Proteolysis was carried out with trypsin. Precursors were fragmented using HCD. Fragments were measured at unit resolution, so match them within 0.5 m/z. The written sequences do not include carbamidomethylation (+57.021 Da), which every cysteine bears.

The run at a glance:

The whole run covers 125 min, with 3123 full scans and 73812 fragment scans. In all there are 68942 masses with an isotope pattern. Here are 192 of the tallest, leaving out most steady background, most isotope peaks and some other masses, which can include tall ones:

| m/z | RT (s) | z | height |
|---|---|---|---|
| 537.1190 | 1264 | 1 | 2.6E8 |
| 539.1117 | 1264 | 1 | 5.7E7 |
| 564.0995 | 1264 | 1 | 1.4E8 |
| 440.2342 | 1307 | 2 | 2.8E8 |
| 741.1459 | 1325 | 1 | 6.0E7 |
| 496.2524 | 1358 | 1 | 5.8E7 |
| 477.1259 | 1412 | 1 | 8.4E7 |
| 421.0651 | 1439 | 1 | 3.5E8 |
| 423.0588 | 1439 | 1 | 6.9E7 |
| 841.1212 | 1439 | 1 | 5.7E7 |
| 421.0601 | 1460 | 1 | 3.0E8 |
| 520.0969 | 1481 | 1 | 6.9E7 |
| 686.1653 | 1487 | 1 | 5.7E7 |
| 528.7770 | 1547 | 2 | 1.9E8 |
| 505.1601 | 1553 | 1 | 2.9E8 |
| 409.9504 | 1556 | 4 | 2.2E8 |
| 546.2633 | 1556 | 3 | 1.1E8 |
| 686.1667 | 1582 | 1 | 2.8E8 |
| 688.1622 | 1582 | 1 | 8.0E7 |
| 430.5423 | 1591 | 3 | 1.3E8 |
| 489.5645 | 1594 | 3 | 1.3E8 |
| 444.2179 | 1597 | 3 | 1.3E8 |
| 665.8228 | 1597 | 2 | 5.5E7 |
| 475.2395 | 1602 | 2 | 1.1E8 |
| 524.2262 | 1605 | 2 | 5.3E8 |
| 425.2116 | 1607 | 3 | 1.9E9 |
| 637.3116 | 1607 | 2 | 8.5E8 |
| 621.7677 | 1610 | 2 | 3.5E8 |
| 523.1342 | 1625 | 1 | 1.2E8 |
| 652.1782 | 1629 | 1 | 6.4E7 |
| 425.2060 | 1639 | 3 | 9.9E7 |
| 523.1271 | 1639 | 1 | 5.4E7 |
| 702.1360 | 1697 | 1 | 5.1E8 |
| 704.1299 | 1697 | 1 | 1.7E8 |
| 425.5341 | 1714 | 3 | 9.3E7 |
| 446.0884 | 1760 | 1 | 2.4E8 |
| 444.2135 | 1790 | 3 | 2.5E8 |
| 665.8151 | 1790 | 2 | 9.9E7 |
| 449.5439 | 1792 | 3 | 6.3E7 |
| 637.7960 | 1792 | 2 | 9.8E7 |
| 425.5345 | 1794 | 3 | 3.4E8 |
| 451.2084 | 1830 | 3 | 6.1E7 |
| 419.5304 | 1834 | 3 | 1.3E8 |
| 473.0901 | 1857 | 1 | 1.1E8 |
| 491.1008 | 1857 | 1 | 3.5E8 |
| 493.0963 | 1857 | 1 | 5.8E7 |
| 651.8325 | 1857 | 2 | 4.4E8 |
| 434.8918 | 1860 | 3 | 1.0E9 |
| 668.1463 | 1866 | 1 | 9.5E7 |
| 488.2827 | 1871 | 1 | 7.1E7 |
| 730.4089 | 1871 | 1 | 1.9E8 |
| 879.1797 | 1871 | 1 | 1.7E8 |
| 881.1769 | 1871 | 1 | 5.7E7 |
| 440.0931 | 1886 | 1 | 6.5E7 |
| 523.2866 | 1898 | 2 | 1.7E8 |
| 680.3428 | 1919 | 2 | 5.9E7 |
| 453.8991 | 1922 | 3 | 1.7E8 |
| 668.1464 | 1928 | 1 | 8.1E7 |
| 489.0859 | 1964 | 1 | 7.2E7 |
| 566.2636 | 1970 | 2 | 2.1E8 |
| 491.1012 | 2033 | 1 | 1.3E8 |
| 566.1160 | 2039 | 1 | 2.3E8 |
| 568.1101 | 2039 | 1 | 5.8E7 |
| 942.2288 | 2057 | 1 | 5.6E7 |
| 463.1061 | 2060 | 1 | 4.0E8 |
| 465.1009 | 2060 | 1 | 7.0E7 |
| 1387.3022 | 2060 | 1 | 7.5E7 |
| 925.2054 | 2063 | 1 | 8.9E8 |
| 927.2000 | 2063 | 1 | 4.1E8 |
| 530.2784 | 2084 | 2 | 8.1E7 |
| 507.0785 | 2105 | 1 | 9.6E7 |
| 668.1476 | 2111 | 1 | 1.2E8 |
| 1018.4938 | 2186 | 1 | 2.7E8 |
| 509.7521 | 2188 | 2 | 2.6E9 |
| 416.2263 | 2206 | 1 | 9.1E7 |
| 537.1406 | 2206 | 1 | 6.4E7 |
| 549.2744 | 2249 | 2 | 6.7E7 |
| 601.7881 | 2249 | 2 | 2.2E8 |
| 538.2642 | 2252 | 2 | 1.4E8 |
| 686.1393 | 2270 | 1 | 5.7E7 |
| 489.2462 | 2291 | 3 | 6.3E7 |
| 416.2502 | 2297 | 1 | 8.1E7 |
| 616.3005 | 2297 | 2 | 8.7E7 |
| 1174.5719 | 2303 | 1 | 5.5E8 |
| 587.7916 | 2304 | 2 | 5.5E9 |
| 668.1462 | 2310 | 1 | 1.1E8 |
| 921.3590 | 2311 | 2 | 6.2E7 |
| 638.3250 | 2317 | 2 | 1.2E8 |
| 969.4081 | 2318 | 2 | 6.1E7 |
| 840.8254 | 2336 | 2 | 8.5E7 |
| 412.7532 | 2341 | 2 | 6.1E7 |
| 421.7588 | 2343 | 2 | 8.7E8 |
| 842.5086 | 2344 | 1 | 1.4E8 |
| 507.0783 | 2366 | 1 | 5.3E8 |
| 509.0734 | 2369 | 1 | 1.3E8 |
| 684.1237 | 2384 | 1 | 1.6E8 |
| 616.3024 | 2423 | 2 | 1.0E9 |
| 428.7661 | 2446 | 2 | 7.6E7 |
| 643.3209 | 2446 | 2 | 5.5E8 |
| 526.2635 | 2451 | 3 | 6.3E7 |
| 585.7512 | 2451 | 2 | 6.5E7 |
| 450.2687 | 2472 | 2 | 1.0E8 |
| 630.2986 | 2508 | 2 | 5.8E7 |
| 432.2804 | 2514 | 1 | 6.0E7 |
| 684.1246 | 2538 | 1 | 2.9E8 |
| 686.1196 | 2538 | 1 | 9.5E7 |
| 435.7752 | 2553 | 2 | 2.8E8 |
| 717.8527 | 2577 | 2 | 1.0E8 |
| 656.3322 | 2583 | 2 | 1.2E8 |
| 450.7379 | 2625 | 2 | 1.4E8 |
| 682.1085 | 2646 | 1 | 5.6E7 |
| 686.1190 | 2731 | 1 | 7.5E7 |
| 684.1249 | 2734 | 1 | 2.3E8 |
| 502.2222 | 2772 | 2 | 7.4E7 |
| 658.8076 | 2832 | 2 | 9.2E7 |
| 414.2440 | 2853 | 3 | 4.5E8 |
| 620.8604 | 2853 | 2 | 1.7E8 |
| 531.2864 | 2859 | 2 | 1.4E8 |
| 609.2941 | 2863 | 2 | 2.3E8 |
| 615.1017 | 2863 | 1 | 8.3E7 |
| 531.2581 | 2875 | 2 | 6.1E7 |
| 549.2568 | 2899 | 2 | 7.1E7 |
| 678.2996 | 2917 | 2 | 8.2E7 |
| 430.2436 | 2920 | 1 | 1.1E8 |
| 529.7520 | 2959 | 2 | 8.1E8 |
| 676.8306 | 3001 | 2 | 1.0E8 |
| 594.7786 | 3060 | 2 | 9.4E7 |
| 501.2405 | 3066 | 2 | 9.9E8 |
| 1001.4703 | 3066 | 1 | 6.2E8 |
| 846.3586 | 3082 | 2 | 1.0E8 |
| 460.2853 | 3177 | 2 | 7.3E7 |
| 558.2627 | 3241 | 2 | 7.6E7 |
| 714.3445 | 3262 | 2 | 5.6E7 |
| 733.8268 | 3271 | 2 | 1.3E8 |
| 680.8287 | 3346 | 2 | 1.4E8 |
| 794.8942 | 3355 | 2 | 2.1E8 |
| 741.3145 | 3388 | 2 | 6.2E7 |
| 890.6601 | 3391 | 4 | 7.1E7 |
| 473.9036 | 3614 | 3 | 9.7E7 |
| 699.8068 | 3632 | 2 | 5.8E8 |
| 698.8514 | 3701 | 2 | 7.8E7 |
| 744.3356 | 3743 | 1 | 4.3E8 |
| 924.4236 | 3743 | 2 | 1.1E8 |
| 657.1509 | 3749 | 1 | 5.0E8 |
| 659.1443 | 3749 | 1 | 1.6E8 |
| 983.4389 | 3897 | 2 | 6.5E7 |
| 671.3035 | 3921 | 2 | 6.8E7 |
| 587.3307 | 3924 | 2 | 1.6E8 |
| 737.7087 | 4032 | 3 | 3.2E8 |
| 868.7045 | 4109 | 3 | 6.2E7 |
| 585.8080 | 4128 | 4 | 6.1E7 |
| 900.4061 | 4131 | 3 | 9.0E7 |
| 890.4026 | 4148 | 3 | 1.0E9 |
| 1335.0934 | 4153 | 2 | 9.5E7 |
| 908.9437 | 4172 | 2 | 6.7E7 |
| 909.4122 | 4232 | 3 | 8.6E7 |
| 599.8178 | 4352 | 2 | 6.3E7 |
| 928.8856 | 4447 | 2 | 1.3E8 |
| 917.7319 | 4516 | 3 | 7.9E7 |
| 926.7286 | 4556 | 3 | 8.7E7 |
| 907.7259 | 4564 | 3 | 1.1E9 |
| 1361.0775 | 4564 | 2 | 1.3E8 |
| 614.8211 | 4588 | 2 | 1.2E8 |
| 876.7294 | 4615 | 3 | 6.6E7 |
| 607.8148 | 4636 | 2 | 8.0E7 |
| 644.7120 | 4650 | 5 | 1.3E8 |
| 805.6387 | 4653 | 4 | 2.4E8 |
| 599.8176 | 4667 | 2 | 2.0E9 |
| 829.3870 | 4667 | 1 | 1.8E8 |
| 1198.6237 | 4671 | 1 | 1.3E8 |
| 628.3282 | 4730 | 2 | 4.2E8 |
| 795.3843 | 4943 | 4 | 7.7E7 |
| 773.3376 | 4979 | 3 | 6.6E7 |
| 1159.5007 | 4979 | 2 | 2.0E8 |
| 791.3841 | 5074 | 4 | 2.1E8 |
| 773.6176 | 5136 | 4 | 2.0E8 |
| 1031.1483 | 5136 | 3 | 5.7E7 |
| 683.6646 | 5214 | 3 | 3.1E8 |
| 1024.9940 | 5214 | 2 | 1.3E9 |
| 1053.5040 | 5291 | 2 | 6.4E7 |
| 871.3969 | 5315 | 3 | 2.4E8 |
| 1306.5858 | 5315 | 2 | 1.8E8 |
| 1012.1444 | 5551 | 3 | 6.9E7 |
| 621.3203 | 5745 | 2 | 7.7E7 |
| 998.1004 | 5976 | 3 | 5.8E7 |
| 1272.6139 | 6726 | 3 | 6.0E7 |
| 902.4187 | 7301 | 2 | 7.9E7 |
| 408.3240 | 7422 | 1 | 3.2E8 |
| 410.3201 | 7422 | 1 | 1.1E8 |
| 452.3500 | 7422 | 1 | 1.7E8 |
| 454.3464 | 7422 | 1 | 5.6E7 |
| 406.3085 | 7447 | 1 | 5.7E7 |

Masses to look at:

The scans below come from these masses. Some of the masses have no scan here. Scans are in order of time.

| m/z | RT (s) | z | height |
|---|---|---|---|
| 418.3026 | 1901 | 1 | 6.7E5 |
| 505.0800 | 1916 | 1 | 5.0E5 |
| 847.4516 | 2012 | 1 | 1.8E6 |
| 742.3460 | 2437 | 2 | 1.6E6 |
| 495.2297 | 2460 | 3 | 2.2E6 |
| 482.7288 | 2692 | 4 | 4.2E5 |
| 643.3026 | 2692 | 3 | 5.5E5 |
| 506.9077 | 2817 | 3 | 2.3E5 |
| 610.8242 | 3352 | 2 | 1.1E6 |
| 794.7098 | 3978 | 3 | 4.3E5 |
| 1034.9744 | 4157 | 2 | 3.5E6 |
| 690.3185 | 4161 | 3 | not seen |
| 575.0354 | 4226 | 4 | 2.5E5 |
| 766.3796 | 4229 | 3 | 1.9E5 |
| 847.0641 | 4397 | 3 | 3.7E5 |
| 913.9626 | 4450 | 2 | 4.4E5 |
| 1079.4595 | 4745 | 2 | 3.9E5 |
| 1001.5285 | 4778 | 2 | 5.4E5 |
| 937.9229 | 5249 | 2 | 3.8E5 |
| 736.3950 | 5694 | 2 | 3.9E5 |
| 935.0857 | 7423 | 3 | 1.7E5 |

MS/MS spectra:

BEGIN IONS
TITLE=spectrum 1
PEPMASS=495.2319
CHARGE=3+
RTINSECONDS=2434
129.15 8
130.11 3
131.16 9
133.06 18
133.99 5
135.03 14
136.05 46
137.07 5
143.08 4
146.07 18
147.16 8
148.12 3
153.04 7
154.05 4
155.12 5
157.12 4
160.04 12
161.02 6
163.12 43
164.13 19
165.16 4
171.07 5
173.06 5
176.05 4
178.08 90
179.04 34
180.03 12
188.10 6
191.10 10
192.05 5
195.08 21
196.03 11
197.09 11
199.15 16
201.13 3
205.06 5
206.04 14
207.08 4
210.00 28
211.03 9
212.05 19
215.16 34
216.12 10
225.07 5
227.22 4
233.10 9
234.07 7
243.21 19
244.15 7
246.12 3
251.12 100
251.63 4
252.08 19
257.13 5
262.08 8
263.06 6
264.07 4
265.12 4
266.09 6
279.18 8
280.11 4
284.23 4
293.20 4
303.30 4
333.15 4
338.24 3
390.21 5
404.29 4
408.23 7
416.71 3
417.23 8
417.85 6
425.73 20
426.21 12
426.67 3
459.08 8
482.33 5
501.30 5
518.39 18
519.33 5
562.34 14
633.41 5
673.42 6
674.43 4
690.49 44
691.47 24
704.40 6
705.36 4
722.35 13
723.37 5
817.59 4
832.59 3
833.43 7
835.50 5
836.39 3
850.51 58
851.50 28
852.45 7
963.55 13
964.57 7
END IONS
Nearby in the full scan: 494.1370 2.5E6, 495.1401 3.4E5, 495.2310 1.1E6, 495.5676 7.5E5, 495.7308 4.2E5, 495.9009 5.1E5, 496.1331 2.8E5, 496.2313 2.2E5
Peak assignments:
136.05  Imm-Y
251.12  a2
279.18  b2
303.30  y2
404.29  y3
408.23  b3
425.73  y7++
518.39  y4
519.33  y4 iso1
633.41  y5
690.49  y6
691.47  y6 iso1
850.51  y7
963.55  y8
964.57  y8 iso1
Potential peptides:
#1 DYELLCGDNTRK, probability 0.99

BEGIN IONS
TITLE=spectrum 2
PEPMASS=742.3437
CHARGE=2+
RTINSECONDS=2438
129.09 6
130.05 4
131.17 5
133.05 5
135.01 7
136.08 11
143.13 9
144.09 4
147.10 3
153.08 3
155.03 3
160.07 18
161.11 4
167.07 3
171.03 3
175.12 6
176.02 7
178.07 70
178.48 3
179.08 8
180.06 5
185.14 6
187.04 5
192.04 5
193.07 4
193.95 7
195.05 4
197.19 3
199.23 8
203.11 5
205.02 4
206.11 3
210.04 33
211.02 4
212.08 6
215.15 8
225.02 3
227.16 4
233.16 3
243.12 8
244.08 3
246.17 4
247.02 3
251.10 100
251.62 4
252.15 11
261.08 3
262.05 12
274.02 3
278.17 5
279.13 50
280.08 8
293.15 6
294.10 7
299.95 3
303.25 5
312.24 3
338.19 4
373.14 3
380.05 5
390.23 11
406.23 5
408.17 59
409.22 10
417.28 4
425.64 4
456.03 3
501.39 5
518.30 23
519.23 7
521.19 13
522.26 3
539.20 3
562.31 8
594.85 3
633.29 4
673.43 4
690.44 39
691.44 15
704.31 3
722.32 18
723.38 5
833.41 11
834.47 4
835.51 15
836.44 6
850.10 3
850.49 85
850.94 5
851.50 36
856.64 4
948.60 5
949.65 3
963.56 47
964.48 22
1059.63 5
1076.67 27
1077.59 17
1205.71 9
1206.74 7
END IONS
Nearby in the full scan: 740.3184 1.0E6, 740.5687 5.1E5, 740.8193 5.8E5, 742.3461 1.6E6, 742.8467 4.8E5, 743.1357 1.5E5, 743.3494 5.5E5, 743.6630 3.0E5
The same neutral mass as scan 1, at another charge and at about the same time. Shared peaks include scan 1's b2, b3, y2, y4, y6, y7 and y8.
Peak assignments:
136.08  Imm-Y
147.10  y1
251.10  a2
261.08  b2-H2O
279.13  b2
303.25  y2
390.23  b3-H2O
408.17  b3
409.22  b3 iso1
501.39  y4-NH3
518.30  y4
519.23  y4 iso1
521.19  b4
522.26  b4 iso1
673.43  y6-NH3
690.44  y6
691.44  y6 iso1
833.41  b7-H2O or y7-NH3
850.49  y7
963.56  y8
964.48  y8 iso1
1059.63  y9-NH3
1076.67  y9
1077.59  y9 iso1
1205.71  y10
1206.74  y10 iso1
Potential peptides:
#1 DYELLCGDNTRK, probability 0.99

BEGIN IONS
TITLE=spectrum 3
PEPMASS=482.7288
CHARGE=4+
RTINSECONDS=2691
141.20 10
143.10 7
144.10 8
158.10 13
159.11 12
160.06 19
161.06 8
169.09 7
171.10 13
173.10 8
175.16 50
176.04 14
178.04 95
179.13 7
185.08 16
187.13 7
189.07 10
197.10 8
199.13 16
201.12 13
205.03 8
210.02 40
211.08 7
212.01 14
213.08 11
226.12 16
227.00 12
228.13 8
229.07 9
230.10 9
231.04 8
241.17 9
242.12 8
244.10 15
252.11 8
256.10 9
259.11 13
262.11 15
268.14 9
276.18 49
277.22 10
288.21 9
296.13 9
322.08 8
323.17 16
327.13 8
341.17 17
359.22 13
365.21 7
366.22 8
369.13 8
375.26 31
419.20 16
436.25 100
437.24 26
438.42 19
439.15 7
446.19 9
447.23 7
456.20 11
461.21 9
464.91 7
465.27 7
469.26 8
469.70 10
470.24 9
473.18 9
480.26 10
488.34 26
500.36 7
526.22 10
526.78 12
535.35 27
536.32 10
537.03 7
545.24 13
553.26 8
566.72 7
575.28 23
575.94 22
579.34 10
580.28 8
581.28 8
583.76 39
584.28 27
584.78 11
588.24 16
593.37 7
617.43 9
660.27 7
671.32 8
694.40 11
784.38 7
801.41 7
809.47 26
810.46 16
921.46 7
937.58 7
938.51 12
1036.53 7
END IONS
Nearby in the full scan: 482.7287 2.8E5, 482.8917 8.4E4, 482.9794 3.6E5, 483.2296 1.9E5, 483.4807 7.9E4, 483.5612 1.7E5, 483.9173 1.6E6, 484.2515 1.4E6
Peak assignments:
158.10  y1-NH3
175.16  y1
276.18  y2
341.17  b3-NH3
419.20  y3-NH3
436.25  y3
437.24  y3 iso1
456.20  b4-NH3
469.70  b8++
473.18  b4
526.22  b9++
535.35  y4
536.32  y4 iso1
583.76  b10++
588.24  b5
671.32  y11++
784.38  b7-NH3
801.41  b7
938.51  b8
Potential peptides:
#1 DNKDDVNHLDLNVCTR, probability 0.99

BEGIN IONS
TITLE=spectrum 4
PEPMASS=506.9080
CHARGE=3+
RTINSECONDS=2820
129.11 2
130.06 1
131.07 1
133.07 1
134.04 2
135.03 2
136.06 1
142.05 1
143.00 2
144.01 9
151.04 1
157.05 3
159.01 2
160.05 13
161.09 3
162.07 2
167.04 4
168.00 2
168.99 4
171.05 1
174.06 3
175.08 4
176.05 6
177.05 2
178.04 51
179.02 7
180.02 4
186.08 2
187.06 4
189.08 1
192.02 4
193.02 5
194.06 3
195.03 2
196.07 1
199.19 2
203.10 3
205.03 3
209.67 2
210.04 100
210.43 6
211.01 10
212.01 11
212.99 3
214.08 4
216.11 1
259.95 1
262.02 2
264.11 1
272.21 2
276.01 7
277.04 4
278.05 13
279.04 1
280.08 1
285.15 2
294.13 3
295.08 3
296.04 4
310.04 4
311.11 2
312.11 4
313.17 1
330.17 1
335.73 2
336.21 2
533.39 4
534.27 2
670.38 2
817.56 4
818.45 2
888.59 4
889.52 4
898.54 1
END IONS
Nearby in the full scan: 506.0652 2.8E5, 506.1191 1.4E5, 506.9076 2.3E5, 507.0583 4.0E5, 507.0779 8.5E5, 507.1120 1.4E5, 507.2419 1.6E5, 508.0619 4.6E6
Peak assignments:
203.10  b2
210.04  b4++
533.39  y4
670.38  y5
817.56  y6
818.45  y6 iso1
888.59  y7
Potential peptides:
#1 SDTNNVAFHFNPR, probability 0.85

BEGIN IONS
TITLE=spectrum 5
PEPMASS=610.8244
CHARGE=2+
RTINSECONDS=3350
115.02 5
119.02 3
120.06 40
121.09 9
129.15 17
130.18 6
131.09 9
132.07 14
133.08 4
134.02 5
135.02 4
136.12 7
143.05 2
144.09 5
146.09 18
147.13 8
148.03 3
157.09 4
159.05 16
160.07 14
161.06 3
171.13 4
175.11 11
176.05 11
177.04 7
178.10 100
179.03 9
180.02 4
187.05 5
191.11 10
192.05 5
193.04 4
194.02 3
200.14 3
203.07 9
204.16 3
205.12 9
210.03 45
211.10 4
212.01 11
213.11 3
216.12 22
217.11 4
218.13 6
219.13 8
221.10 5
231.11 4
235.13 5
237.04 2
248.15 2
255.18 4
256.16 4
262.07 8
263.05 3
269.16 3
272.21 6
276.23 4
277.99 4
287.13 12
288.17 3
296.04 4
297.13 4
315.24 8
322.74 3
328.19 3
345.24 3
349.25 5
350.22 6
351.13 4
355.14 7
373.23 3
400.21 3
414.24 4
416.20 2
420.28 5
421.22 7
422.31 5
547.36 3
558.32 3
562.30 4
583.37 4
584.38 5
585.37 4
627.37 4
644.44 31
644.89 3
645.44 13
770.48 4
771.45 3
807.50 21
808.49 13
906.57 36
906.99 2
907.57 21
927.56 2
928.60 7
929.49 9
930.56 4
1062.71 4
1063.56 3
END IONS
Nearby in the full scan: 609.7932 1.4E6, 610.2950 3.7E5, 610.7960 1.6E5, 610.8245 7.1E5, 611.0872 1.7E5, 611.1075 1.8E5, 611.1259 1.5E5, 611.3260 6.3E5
Peak assignments:
120.06  Imm-F
131.09  a2
136.12  Imm-Y
159.05  b2
175.11  y1
216.12  b3
255.18  y2-NH3
272.21  y2
287.13  a4
297.13  b4-H2O
315.24  b4
400.21  y3
414.24  b5
547.36  y4
627.37  y5-NH3
644.44  y5
807.50  y6
808.49  y6 iso1
906.57  y7
1062.71  y9
1063.56  y9 iso1
Potential peptides:
#1 SAGVVYPFQPR, probability 0.99

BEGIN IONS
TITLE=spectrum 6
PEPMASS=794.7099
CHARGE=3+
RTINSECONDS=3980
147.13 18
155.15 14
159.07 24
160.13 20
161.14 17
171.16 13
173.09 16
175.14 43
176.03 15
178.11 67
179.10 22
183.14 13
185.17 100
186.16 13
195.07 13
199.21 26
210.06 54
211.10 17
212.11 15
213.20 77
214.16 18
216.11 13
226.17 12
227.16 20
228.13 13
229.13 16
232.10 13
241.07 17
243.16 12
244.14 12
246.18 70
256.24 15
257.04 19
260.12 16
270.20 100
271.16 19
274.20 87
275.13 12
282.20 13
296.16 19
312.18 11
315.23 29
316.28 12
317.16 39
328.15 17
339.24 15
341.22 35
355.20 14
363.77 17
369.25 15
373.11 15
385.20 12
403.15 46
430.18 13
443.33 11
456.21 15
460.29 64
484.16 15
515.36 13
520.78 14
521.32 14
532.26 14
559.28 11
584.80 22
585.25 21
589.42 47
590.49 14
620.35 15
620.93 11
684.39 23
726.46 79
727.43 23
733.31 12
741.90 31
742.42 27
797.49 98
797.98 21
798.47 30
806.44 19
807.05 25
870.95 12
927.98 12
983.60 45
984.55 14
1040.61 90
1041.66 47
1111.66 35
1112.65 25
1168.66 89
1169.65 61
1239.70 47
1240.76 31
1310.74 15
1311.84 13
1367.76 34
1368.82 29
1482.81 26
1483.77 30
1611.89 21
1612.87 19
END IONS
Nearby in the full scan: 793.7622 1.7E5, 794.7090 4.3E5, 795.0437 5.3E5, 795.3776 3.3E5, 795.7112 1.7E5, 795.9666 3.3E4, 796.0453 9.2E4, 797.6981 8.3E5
Peak assignments:
159.07  Imm-W
175.14  y1
185.17  a2
213.20  b2
256.24  y2-H2O
270.20  b3
274.20  y2
363.77  y6++
369.25  b4
403.15  y3
443.33  y4-NH3
460.29  y4
584.80  y11++
589.42  y5
590.49  y5 iso1
620.35  y12++
684.39  y14++
726.46  y6
727.43  y6 iso1
741.90  y15++
797.49  y7
806.44  y16++
870.95  y17++
983.60  y8
984.55  y8 iso1
1040.61  y9
1041.66  y9 iso1
1111.66  y10
1112.65  y10 iso1
1168.66  y11
1169.65  y11 iso1
1239.70  y12
1240.76  y12 iso1
1310.74  y13
1311.84  y13 iso1
1367.76  y14
1368.82  y14 iso1
1482.81  y15
1611.89  y16
1612.87  y16 iso1
Potential peptides:
#1 VLGVCLEEDGAAGAGWAHEGEVR, probability 0.99

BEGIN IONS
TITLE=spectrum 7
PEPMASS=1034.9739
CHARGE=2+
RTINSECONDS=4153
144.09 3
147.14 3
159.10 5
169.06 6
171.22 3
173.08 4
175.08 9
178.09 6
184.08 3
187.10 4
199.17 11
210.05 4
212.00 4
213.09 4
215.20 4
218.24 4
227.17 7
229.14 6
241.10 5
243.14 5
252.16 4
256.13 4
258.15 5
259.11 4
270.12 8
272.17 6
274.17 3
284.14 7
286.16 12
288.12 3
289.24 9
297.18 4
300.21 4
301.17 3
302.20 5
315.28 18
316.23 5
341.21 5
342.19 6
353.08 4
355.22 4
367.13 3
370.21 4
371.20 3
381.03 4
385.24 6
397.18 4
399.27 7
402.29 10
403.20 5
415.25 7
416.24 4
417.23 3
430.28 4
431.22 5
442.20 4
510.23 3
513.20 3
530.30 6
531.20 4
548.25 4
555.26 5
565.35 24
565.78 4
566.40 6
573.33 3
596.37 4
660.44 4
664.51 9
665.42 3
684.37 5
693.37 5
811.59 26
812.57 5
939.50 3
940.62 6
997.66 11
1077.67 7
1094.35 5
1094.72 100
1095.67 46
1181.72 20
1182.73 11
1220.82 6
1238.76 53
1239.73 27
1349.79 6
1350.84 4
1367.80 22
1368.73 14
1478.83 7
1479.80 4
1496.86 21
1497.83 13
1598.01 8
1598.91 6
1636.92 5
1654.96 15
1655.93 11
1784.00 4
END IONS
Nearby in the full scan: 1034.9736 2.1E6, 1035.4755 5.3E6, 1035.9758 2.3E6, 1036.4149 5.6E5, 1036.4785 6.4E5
Peak assignments:
173.08  b2
175.08  y1
272.17  y2-NH3
286.16  b3
289.24  y2
402.29  y3
415.25  b4
565.35  y4
573.33  b6
664.51  y5
665.42  y5 iso1
684.37  b7-H2O
811.59  y6
812.57  y6 iso1
940.62  y7
997.66  y8
1077.67  y9-NH3
1094.72  y9
1095.67  y9 iso1
1181.72  y10
1182.73  y10 iso1
1220.82  y11-H2O
1238.76  y11
1239.73  y11 iso1
1349.79  y12-H2O
1367.80  y12
1368.73  y12 iso1
1478.83  y13-H2O
1496.86  y13
1497.83  y13 iso1
1598.01  y14
1598.91  y14 iso1
1636.92  y15-H2O
1654.96  y15
1655.93  y15 iso1
1784.00  y16
Potential peptides:
#1 DGLEGTEEGSPGEFVYLNR, probability 0.99

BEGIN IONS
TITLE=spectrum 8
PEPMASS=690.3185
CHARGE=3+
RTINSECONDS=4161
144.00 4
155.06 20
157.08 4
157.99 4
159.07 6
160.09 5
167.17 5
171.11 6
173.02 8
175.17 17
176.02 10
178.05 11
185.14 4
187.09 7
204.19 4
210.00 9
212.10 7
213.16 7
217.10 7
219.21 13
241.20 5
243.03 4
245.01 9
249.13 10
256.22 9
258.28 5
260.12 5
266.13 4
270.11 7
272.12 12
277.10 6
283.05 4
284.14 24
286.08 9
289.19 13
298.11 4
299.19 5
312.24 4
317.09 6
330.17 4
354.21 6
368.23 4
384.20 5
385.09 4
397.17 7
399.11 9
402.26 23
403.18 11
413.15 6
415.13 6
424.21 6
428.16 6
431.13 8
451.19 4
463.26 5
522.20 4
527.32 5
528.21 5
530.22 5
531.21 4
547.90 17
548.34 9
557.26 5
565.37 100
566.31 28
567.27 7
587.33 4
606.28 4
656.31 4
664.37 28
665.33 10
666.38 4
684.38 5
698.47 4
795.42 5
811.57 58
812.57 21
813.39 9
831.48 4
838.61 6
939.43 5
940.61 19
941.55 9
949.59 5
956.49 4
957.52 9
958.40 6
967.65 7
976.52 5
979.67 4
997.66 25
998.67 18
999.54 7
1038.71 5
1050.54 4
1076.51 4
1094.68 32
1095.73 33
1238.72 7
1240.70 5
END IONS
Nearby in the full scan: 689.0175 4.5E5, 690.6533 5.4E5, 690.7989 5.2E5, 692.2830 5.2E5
The same neutral mass as scan 7, at another charge and at about the same time. The peaks in common include scan 7's y3, y4, y5, y6, y7, y8, y9 and y11.
Peak assignments:
155.06  b2-H2O
173.02  b2
175.17  y1
258.28  a3
272.12  y2-NH3
286.08  b3
289.19  y2
402.26  y3
415.13  b4
547.90  y9++
565.37  y4
566.31  y4 iso1
664.37  y5
665.33  y5 iso1
811.57  y6
812.57  y6 iso1
831.48  b8
940.61  y7
941.55  y7 iso1
957.52  b10-H2O
958.40  b10-H2O iso1
997.66  y8
998.67  y8 iso1
1094.68  y9
1238.72  y11
Potential peptides:
#1 DGLEGTEEGSPGEFVYLNR, probability 0.99

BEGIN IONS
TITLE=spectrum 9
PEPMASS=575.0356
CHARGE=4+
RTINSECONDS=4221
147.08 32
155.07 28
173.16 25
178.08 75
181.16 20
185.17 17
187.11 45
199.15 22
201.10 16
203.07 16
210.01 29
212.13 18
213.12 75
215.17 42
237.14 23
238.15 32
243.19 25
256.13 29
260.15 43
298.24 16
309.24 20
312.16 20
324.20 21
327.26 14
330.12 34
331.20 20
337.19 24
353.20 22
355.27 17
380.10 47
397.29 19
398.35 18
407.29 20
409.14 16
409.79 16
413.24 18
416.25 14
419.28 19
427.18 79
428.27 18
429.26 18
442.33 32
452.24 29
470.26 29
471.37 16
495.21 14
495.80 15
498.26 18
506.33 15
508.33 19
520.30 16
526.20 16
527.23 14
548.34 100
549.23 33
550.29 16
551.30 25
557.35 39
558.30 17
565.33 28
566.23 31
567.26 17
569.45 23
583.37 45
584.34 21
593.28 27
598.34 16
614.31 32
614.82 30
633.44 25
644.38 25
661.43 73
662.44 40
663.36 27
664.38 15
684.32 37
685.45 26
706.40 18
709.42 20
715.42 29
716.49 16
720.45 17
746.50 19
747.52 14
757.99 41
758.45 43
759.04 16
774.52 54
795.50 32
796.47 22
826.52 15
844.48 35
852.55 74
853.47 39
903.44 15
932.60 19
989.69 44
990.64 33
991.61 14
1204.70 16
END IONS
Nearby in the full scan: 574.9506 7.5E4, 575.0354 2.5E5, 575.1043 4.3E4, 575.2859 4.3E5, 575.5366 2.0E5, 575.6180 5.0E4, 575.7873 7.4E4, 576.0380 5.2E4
Peak assignments:
147.08  y1
155.07  b2
238.15  b3-H2O
243.19  y2-NH3
256.13  b3
260.15  y2
337.19  b4-H2O
355.27  b4
397.29  y3
452.24  b5-H2O
470.26  b5
498.26  b10++
551.30  b6-H2O
565.33  y4-H2O
569.45  b6
583.37  y4
584.34  y4 iso1
684.32  b7
709.42  y12++
757.99  y13++
795.50  y6
852.55  y7
853.47  y7 iso1
989.69  y8
990.64  y8 iso1
Potential peptides:
#1 GPTVDVDVPDVDVHGPDWHLK, probability 0.99

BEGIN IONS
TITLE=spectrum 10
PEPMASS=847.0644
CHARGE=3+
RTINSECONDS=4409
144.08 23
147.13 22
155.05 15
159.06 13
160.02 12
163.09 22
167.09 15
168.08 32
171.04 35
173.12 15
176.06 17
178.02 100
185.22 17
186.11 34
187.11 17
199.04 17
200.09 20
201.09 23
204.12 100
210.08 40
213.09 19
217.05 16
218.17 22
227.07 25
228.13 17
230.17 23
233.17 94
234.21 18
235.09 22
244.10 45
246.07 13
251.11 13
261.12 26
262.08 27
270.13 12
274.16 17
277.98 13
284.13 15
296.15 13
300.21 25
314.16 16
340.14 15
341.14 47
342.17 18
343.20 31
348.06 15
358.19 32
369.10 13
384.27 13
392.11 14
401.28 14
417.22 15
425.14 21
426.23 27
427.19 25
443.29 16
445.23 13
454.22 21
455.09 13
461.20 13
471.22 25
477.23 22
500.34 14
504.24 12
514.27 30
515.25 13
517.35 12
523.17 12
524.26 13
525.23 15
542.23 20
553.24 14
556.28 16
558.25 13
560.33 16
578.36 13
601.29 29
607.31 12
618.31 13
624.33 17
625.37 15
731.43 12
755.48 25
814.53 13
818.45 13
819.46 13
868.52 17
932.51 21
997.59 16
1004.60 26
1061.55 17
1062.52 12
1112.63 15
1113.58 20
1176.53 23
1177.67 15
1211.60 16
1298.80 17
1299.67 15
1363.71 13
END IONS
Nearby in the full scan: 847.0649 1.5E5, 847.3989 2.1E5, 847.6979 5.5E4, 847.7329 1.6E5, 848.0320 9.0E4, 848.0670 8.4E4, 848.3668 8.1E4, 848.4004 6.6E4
Peak assignments:
147.13  y1
200.09  y2-H2O
218.17  y2
233.17  a2
261.12  b2
477.23  y5
504.24  b4
601.29  b5-NH3
607.31  y6-NH3
618.31  b5
624.33  y6
731.43  b6
755.48  y14++
818.45  y8
932.51  y9
1061.55  y10
1062.52  y10 iso1
1176.53  y11
1363.71  b12
Potential peptides:
#1 FLQDNIVAEFSVDENGHM(ox)SATAK, probability 0.99

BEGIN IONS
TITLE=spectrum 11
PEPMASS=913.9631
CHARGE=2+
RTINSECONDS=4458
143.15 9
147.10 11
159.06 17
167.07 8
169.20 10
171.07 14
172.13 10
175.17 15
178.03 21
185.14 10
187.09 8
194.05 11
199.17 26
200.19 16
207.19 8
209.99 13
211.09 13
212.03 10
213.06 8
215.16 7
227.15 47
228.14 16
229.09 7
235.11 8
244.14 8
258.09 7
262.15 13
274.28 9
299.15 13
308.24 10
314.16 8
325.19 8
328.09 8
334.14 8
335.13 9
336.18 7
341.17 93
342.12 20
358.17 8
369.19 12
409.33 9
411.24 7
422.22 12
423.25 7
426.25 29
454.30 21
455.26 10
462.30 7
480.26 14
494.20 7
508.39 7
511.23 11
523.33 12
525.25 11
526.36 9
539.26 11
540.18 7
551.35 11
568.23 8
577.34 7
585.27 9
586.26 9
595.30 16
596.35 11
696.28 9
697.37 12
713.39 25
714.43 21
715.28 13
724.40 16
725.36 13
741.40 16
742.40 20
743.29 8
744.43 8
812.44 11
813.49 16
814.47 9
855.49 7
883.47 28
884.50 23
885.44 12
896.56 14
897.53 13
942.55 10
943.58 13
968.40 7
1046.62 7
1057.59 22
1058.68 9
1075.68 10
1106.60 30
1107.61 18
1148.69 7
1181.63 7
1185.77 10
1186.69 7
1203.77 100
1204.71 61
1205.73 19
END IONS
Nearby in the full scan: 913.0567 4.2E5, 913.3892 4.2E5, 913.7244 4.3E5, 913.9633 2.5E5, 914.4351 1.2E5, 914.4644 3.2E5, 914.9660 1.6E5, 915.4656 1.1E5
Peak assignments:
143.15  a2
147.10  y1
171.07  b2
262.15  y2
369.19  a4
462.30  y4
494.20  b5-NH3
511.23  b5
724.40  y6
896.56  y8
1106.60  y10
1107.61  y10 iso1
1203.77  y11
1204.71  y11 iso1
Potential peptides:
#1 AVPENLPPLTADFAEDK, probability 0.90

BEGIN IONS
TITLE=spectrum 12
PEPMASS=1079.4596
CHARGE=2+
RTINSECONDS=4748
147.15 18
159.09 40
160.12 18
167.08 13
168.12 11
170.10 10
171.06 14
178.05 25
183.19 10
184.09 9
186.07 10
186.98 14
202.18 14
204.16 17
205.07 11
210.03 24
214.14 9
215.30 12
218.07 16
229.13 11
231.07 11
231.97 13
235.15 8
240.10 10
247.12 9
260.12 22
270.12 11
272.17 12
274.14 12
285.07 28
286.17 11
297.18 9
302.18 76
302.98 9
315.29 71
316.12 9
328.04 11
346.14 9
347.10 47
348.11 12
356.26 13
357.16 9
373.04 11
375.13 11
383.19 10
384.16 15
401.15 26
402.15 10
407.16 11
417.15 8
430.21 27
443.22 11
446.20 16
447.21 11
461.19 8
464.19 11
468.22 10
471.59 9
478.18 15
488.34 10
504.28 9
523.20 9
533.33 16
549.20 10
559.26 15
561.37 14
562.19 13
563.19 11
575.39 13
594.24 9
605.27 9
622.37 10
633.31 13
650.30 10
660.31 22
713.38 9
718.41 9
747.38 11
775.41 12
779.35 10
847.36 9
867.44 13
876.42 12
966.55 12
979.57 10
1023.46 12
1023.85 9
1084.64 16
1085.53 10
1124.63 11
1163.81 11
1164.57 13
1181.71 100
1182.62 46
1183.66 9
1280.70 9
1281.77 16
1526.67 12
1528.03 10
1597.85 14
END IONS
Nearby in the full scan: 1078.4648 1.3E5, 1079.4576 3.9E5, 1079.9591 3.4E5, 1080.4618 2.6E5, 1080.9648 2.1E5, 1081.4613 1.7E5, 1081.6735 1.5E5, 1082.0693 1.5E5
Peak assignments:
147.15  y1
218.07  y2
274.14  a2
297.18  y3-H2O
302.18  b2
315.29  y3
383.19  b3-H2O
401.15  b3
430.21  y4
559.26  y5
660.31  y6
747.38  b6
775.41  y7
876.42  y8
1023.46  y9
1124.63  y10
1181.71  y11
1182.62  y11 iso1
1280.70  y12
1526.67  y14
Potential peptides:
#1 WDVCADMVGTFTDTEDPAK, probability 0.99

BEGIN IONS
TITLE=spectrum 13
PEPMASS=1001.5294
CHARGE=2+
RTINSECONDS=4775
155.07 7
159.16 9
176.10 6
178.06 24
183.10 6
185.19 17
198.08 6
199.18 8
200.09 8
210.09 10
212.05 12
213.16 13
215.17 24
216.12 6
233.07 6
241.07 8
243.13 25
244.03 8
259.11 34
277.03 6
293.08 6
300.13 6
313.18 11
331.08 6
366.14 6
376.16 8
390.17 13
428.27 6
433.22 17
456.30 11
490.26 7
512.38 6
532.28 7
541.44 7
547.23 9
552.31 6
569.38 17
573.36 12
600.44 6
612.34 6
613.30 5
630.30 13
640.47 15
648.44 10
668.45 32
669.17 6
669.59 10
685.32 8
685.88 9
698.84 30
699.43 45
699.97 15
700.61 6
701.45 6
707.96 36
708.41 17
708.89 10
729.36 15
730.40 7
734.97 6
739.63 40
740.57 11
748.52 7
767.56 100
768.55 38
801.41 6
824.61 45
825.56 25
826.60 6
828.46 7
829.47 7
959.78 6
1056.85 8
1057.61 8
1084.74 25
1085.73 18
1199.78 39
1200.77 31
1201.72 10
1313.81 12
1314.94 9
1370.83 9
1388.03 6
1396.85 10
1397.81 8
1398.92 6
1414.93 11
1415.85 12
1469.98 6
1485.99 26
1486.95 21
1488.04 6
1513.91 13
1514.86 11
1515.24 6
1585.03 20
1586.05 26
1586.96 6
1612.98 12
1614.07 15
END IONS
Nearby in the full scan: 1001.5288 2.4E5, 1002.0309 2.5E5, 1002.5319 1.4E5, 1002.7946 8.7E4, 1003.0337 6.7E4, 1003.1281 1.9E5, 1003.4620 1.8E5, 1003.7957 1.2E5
Peak assignments:
390.17  y3
428.27  a4
456.30  b4
541.44  a5
552.31  b5-NH3
569.38  b5
600.44  b11++
640.47  a6
668.45  b6
707.96  b13++
739.63  a7
767.56  b7
768.55  b7 iso1
824.61  b8
825.56  b8 iso1
1084.74  b10
1085.73  b10 iso1
1199.78  b11
1200.77  b11 iso1
1313.81  b12
1314.94  b12 iso1
1396.85  b13-H2O
1414.93  b13
1415.85  y13-H2O
1513.91  b14
1514.86  b14 iso1
1612.98  b15
1614.07  b15 iso1
Potential peptides:
#1 RLGELVVGPYDNTVVLEE, probability 0.99

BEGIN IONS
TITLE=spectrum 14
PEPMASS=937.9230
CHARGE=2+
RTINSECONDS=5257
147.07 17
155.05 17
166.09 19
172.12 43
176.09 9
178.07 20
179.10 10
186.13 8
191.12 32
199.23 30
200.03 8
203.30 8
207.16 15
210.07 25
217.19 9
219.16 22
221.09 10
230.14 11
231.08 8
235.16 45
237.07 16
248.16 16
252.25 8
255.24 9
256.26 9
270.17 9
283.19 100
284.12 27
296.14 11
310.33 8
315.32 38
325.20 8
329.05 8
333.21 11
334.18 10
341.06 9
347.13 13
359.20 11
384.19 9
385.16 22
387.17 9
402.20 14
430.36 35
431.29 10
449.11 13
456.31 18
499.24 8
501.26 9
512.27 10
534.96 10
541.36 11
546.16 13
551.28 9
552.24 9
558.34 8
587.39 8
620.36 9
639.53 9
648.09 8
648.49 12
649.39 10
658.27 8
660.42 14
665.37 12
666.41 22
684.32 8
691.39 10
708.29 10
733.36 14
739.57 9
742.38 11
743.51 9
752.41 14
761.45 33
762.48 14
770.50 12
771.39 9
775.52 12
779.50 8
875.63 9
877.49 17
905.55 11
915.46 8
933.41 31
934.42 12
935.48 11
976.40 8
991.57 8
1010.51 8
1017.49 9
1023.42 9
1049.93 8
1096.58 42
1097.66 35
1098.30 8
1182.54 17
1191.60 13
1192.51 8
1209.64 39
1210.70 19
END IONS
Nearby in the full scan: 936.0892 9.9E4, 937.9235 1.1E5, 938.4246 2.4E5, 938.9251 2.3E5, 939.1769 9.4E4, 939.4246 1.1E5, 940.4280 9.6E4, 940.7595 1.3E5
Peak assignments:
166.09  y1
219.16  y2-H2O
237.07  y2
334.18  b3
384.19  y3
449.11  b4
512.27  y4
546.16  b5
551.28  y5-H2O
665.37  b6-H2O
666.41  y6
742.38  a7
752.41  b7-H2O
761.45  y7-H2O
770.50  b7
779.50  y7
915.46  b8-H2O
933.41  b8
934.42  b8 iso1
1096.58  b9
1097.66  b9 iso1
1191.60  b10-H2O
1192.51  b10-H2O iso1
1209.64  b10
1210.70  b10 iso1
Potential peptides:
#1 FGEDPHSYYLPGQFAF, probability 0.99

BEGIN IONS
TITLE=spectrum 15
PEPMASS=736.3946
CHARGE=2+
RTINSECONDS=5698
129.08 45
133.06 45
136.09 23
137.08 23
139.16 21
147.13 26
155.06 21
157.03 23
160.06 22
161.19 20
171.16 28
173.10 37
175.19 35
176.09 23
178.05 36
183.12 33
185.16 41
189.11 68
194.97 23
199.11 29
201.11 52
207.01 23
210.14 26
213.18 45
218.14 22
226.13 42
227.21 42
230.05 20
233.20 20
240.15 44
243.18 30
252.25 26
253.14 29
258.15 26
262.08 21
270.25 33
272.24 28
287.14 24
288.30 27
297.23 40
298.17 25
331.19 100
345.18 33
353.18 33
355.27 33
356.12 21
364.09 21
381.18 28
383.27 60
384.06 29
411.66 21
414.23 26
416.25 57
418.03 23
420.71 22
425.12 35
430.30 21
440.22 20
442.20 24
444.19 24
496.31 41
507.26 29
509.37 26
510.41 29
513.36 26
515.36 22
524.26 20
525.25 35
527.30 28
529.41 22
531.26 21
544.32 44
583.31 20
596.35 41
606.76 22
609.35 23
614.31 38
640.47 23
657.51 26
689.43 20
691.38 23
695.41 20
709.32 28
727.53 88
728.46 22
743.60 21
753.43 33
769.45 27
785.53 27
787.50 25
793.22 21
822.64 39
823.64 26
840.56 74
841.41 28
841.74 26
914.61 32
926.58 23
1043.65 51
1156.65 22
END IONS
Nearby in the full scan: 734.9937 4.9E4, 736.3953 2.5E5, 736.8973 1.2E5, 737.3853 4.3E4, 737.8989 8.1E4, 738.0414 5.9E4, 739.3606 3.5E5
Peak assignments:
171.16  y2-H2O
173.10  a2
183.12  b2-H2O
189.11  y2
201.11  b2
230.05  a3
240.15  b3-H2O
258.15  b3
345.18  b4
414.23  a5
442.20  b5
515.36  a6
525.25  b6-H2O
614.31  b7
709.32  b8-H2O
727.53  parent-H2O++
840.56  b9
841.41  b9 iso1
Potential peptides:
#1 AEGSPTAILIGCLVA, probability 0.99

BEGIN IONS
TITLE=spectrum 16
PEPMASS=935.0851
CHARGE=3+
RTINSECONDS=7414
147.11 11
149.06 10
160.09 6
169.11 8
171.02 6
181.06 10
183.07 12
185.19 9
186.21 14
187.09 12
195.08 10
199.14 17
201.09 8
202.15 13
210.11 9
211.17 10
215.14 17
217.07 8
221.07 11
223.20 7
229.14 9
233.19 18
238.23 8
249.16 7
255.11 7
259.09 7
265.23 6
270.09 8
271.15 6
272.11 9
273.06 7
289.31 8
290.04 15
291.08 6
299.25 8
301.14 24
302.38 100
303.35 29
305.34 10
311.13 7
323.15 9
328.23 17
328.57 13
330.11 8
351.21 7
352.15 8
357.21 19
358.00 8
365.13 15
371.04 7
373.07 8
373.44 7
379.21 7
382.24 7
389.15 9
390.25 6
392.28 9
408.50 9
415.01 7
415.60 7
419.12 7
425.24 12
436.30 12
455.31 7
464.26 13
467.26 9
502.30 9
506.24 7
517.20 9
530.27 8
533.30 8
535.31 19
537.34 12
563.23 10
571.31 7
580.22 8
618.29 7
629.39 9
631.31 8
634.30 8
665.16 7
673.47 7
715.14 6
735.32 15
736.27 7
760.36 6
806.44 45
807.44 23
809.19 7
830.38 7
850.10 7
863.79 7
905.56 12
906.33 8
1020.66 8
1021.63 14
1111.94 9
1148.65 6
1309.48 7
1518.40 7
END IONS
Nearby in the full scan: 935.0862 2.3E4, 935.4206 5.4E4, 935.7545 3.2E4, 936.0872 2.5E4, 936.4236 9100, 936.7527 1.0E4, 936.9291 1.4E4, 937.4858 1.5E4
Peak assignments:
147.11  y1
223.20  a2
357.21  y3-H2O
365.13  b3
436.30  a4
464.26  b4
535.31  y4
563.23  b5
735.32  y6
736.27  y6 iso1
806.44  y7
807.44  y7 iso1
905.56  y8
Potential peptides:
#1 YSNVVFLEVDVDDCQDVAAECEVK, probability 0.90

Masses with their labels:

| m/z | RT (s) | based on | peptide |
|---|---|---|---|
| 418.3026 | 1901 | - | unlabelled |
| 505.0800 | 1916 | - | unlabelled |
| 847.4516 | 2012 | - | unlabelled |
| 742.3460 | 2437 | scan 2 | DYELLCGDNTRK |
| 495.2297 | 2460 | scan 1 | DYELLCGDNTRK |
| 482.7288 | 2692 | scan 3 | DNKDDVNHLDLNVCTR |
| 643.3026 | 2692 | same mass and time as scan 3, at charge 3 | DNKDDVNHLDLNVCTR |
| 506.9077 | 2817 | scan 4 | SDTNNVAFHFNPR |
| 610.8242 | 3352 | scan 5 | SAGVVYPFQPR |
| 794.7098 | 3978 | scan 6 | VLGVCLEEDGAAGAGWAHEGEVR |
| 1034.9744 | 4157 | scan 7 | DGLEGTEEGSPGEFVYLNR |
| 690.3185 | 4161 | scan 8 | DGLEGTEEGSPGEFVYLNR |
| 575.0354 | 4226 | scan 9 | GPTVDVDVPDVDVHGPDWHLK |
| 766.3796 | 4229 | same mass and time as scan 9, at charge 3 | GPTVDVDVPDVDVHGPDWHLK |
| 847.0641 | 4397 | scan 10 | FLQDNIVAEFSVDENGHM(ox)SATAK |
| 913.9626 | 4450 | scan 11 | AVPENLPPLTADFAEDK |
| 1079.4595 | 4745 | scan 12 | WDVCADMVGTFTDTEDPAK |
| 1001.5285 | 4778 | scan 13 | RLGELVVGPYDNTVVLEE |
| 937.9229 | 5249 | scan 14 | FGEDPHSYYLPGQFAF |
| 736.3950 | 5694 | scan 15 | AEGSPTAILIGCLVA |
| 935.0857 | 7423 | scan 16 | YSNVVFLEVDVDDCQDVAAECEVK |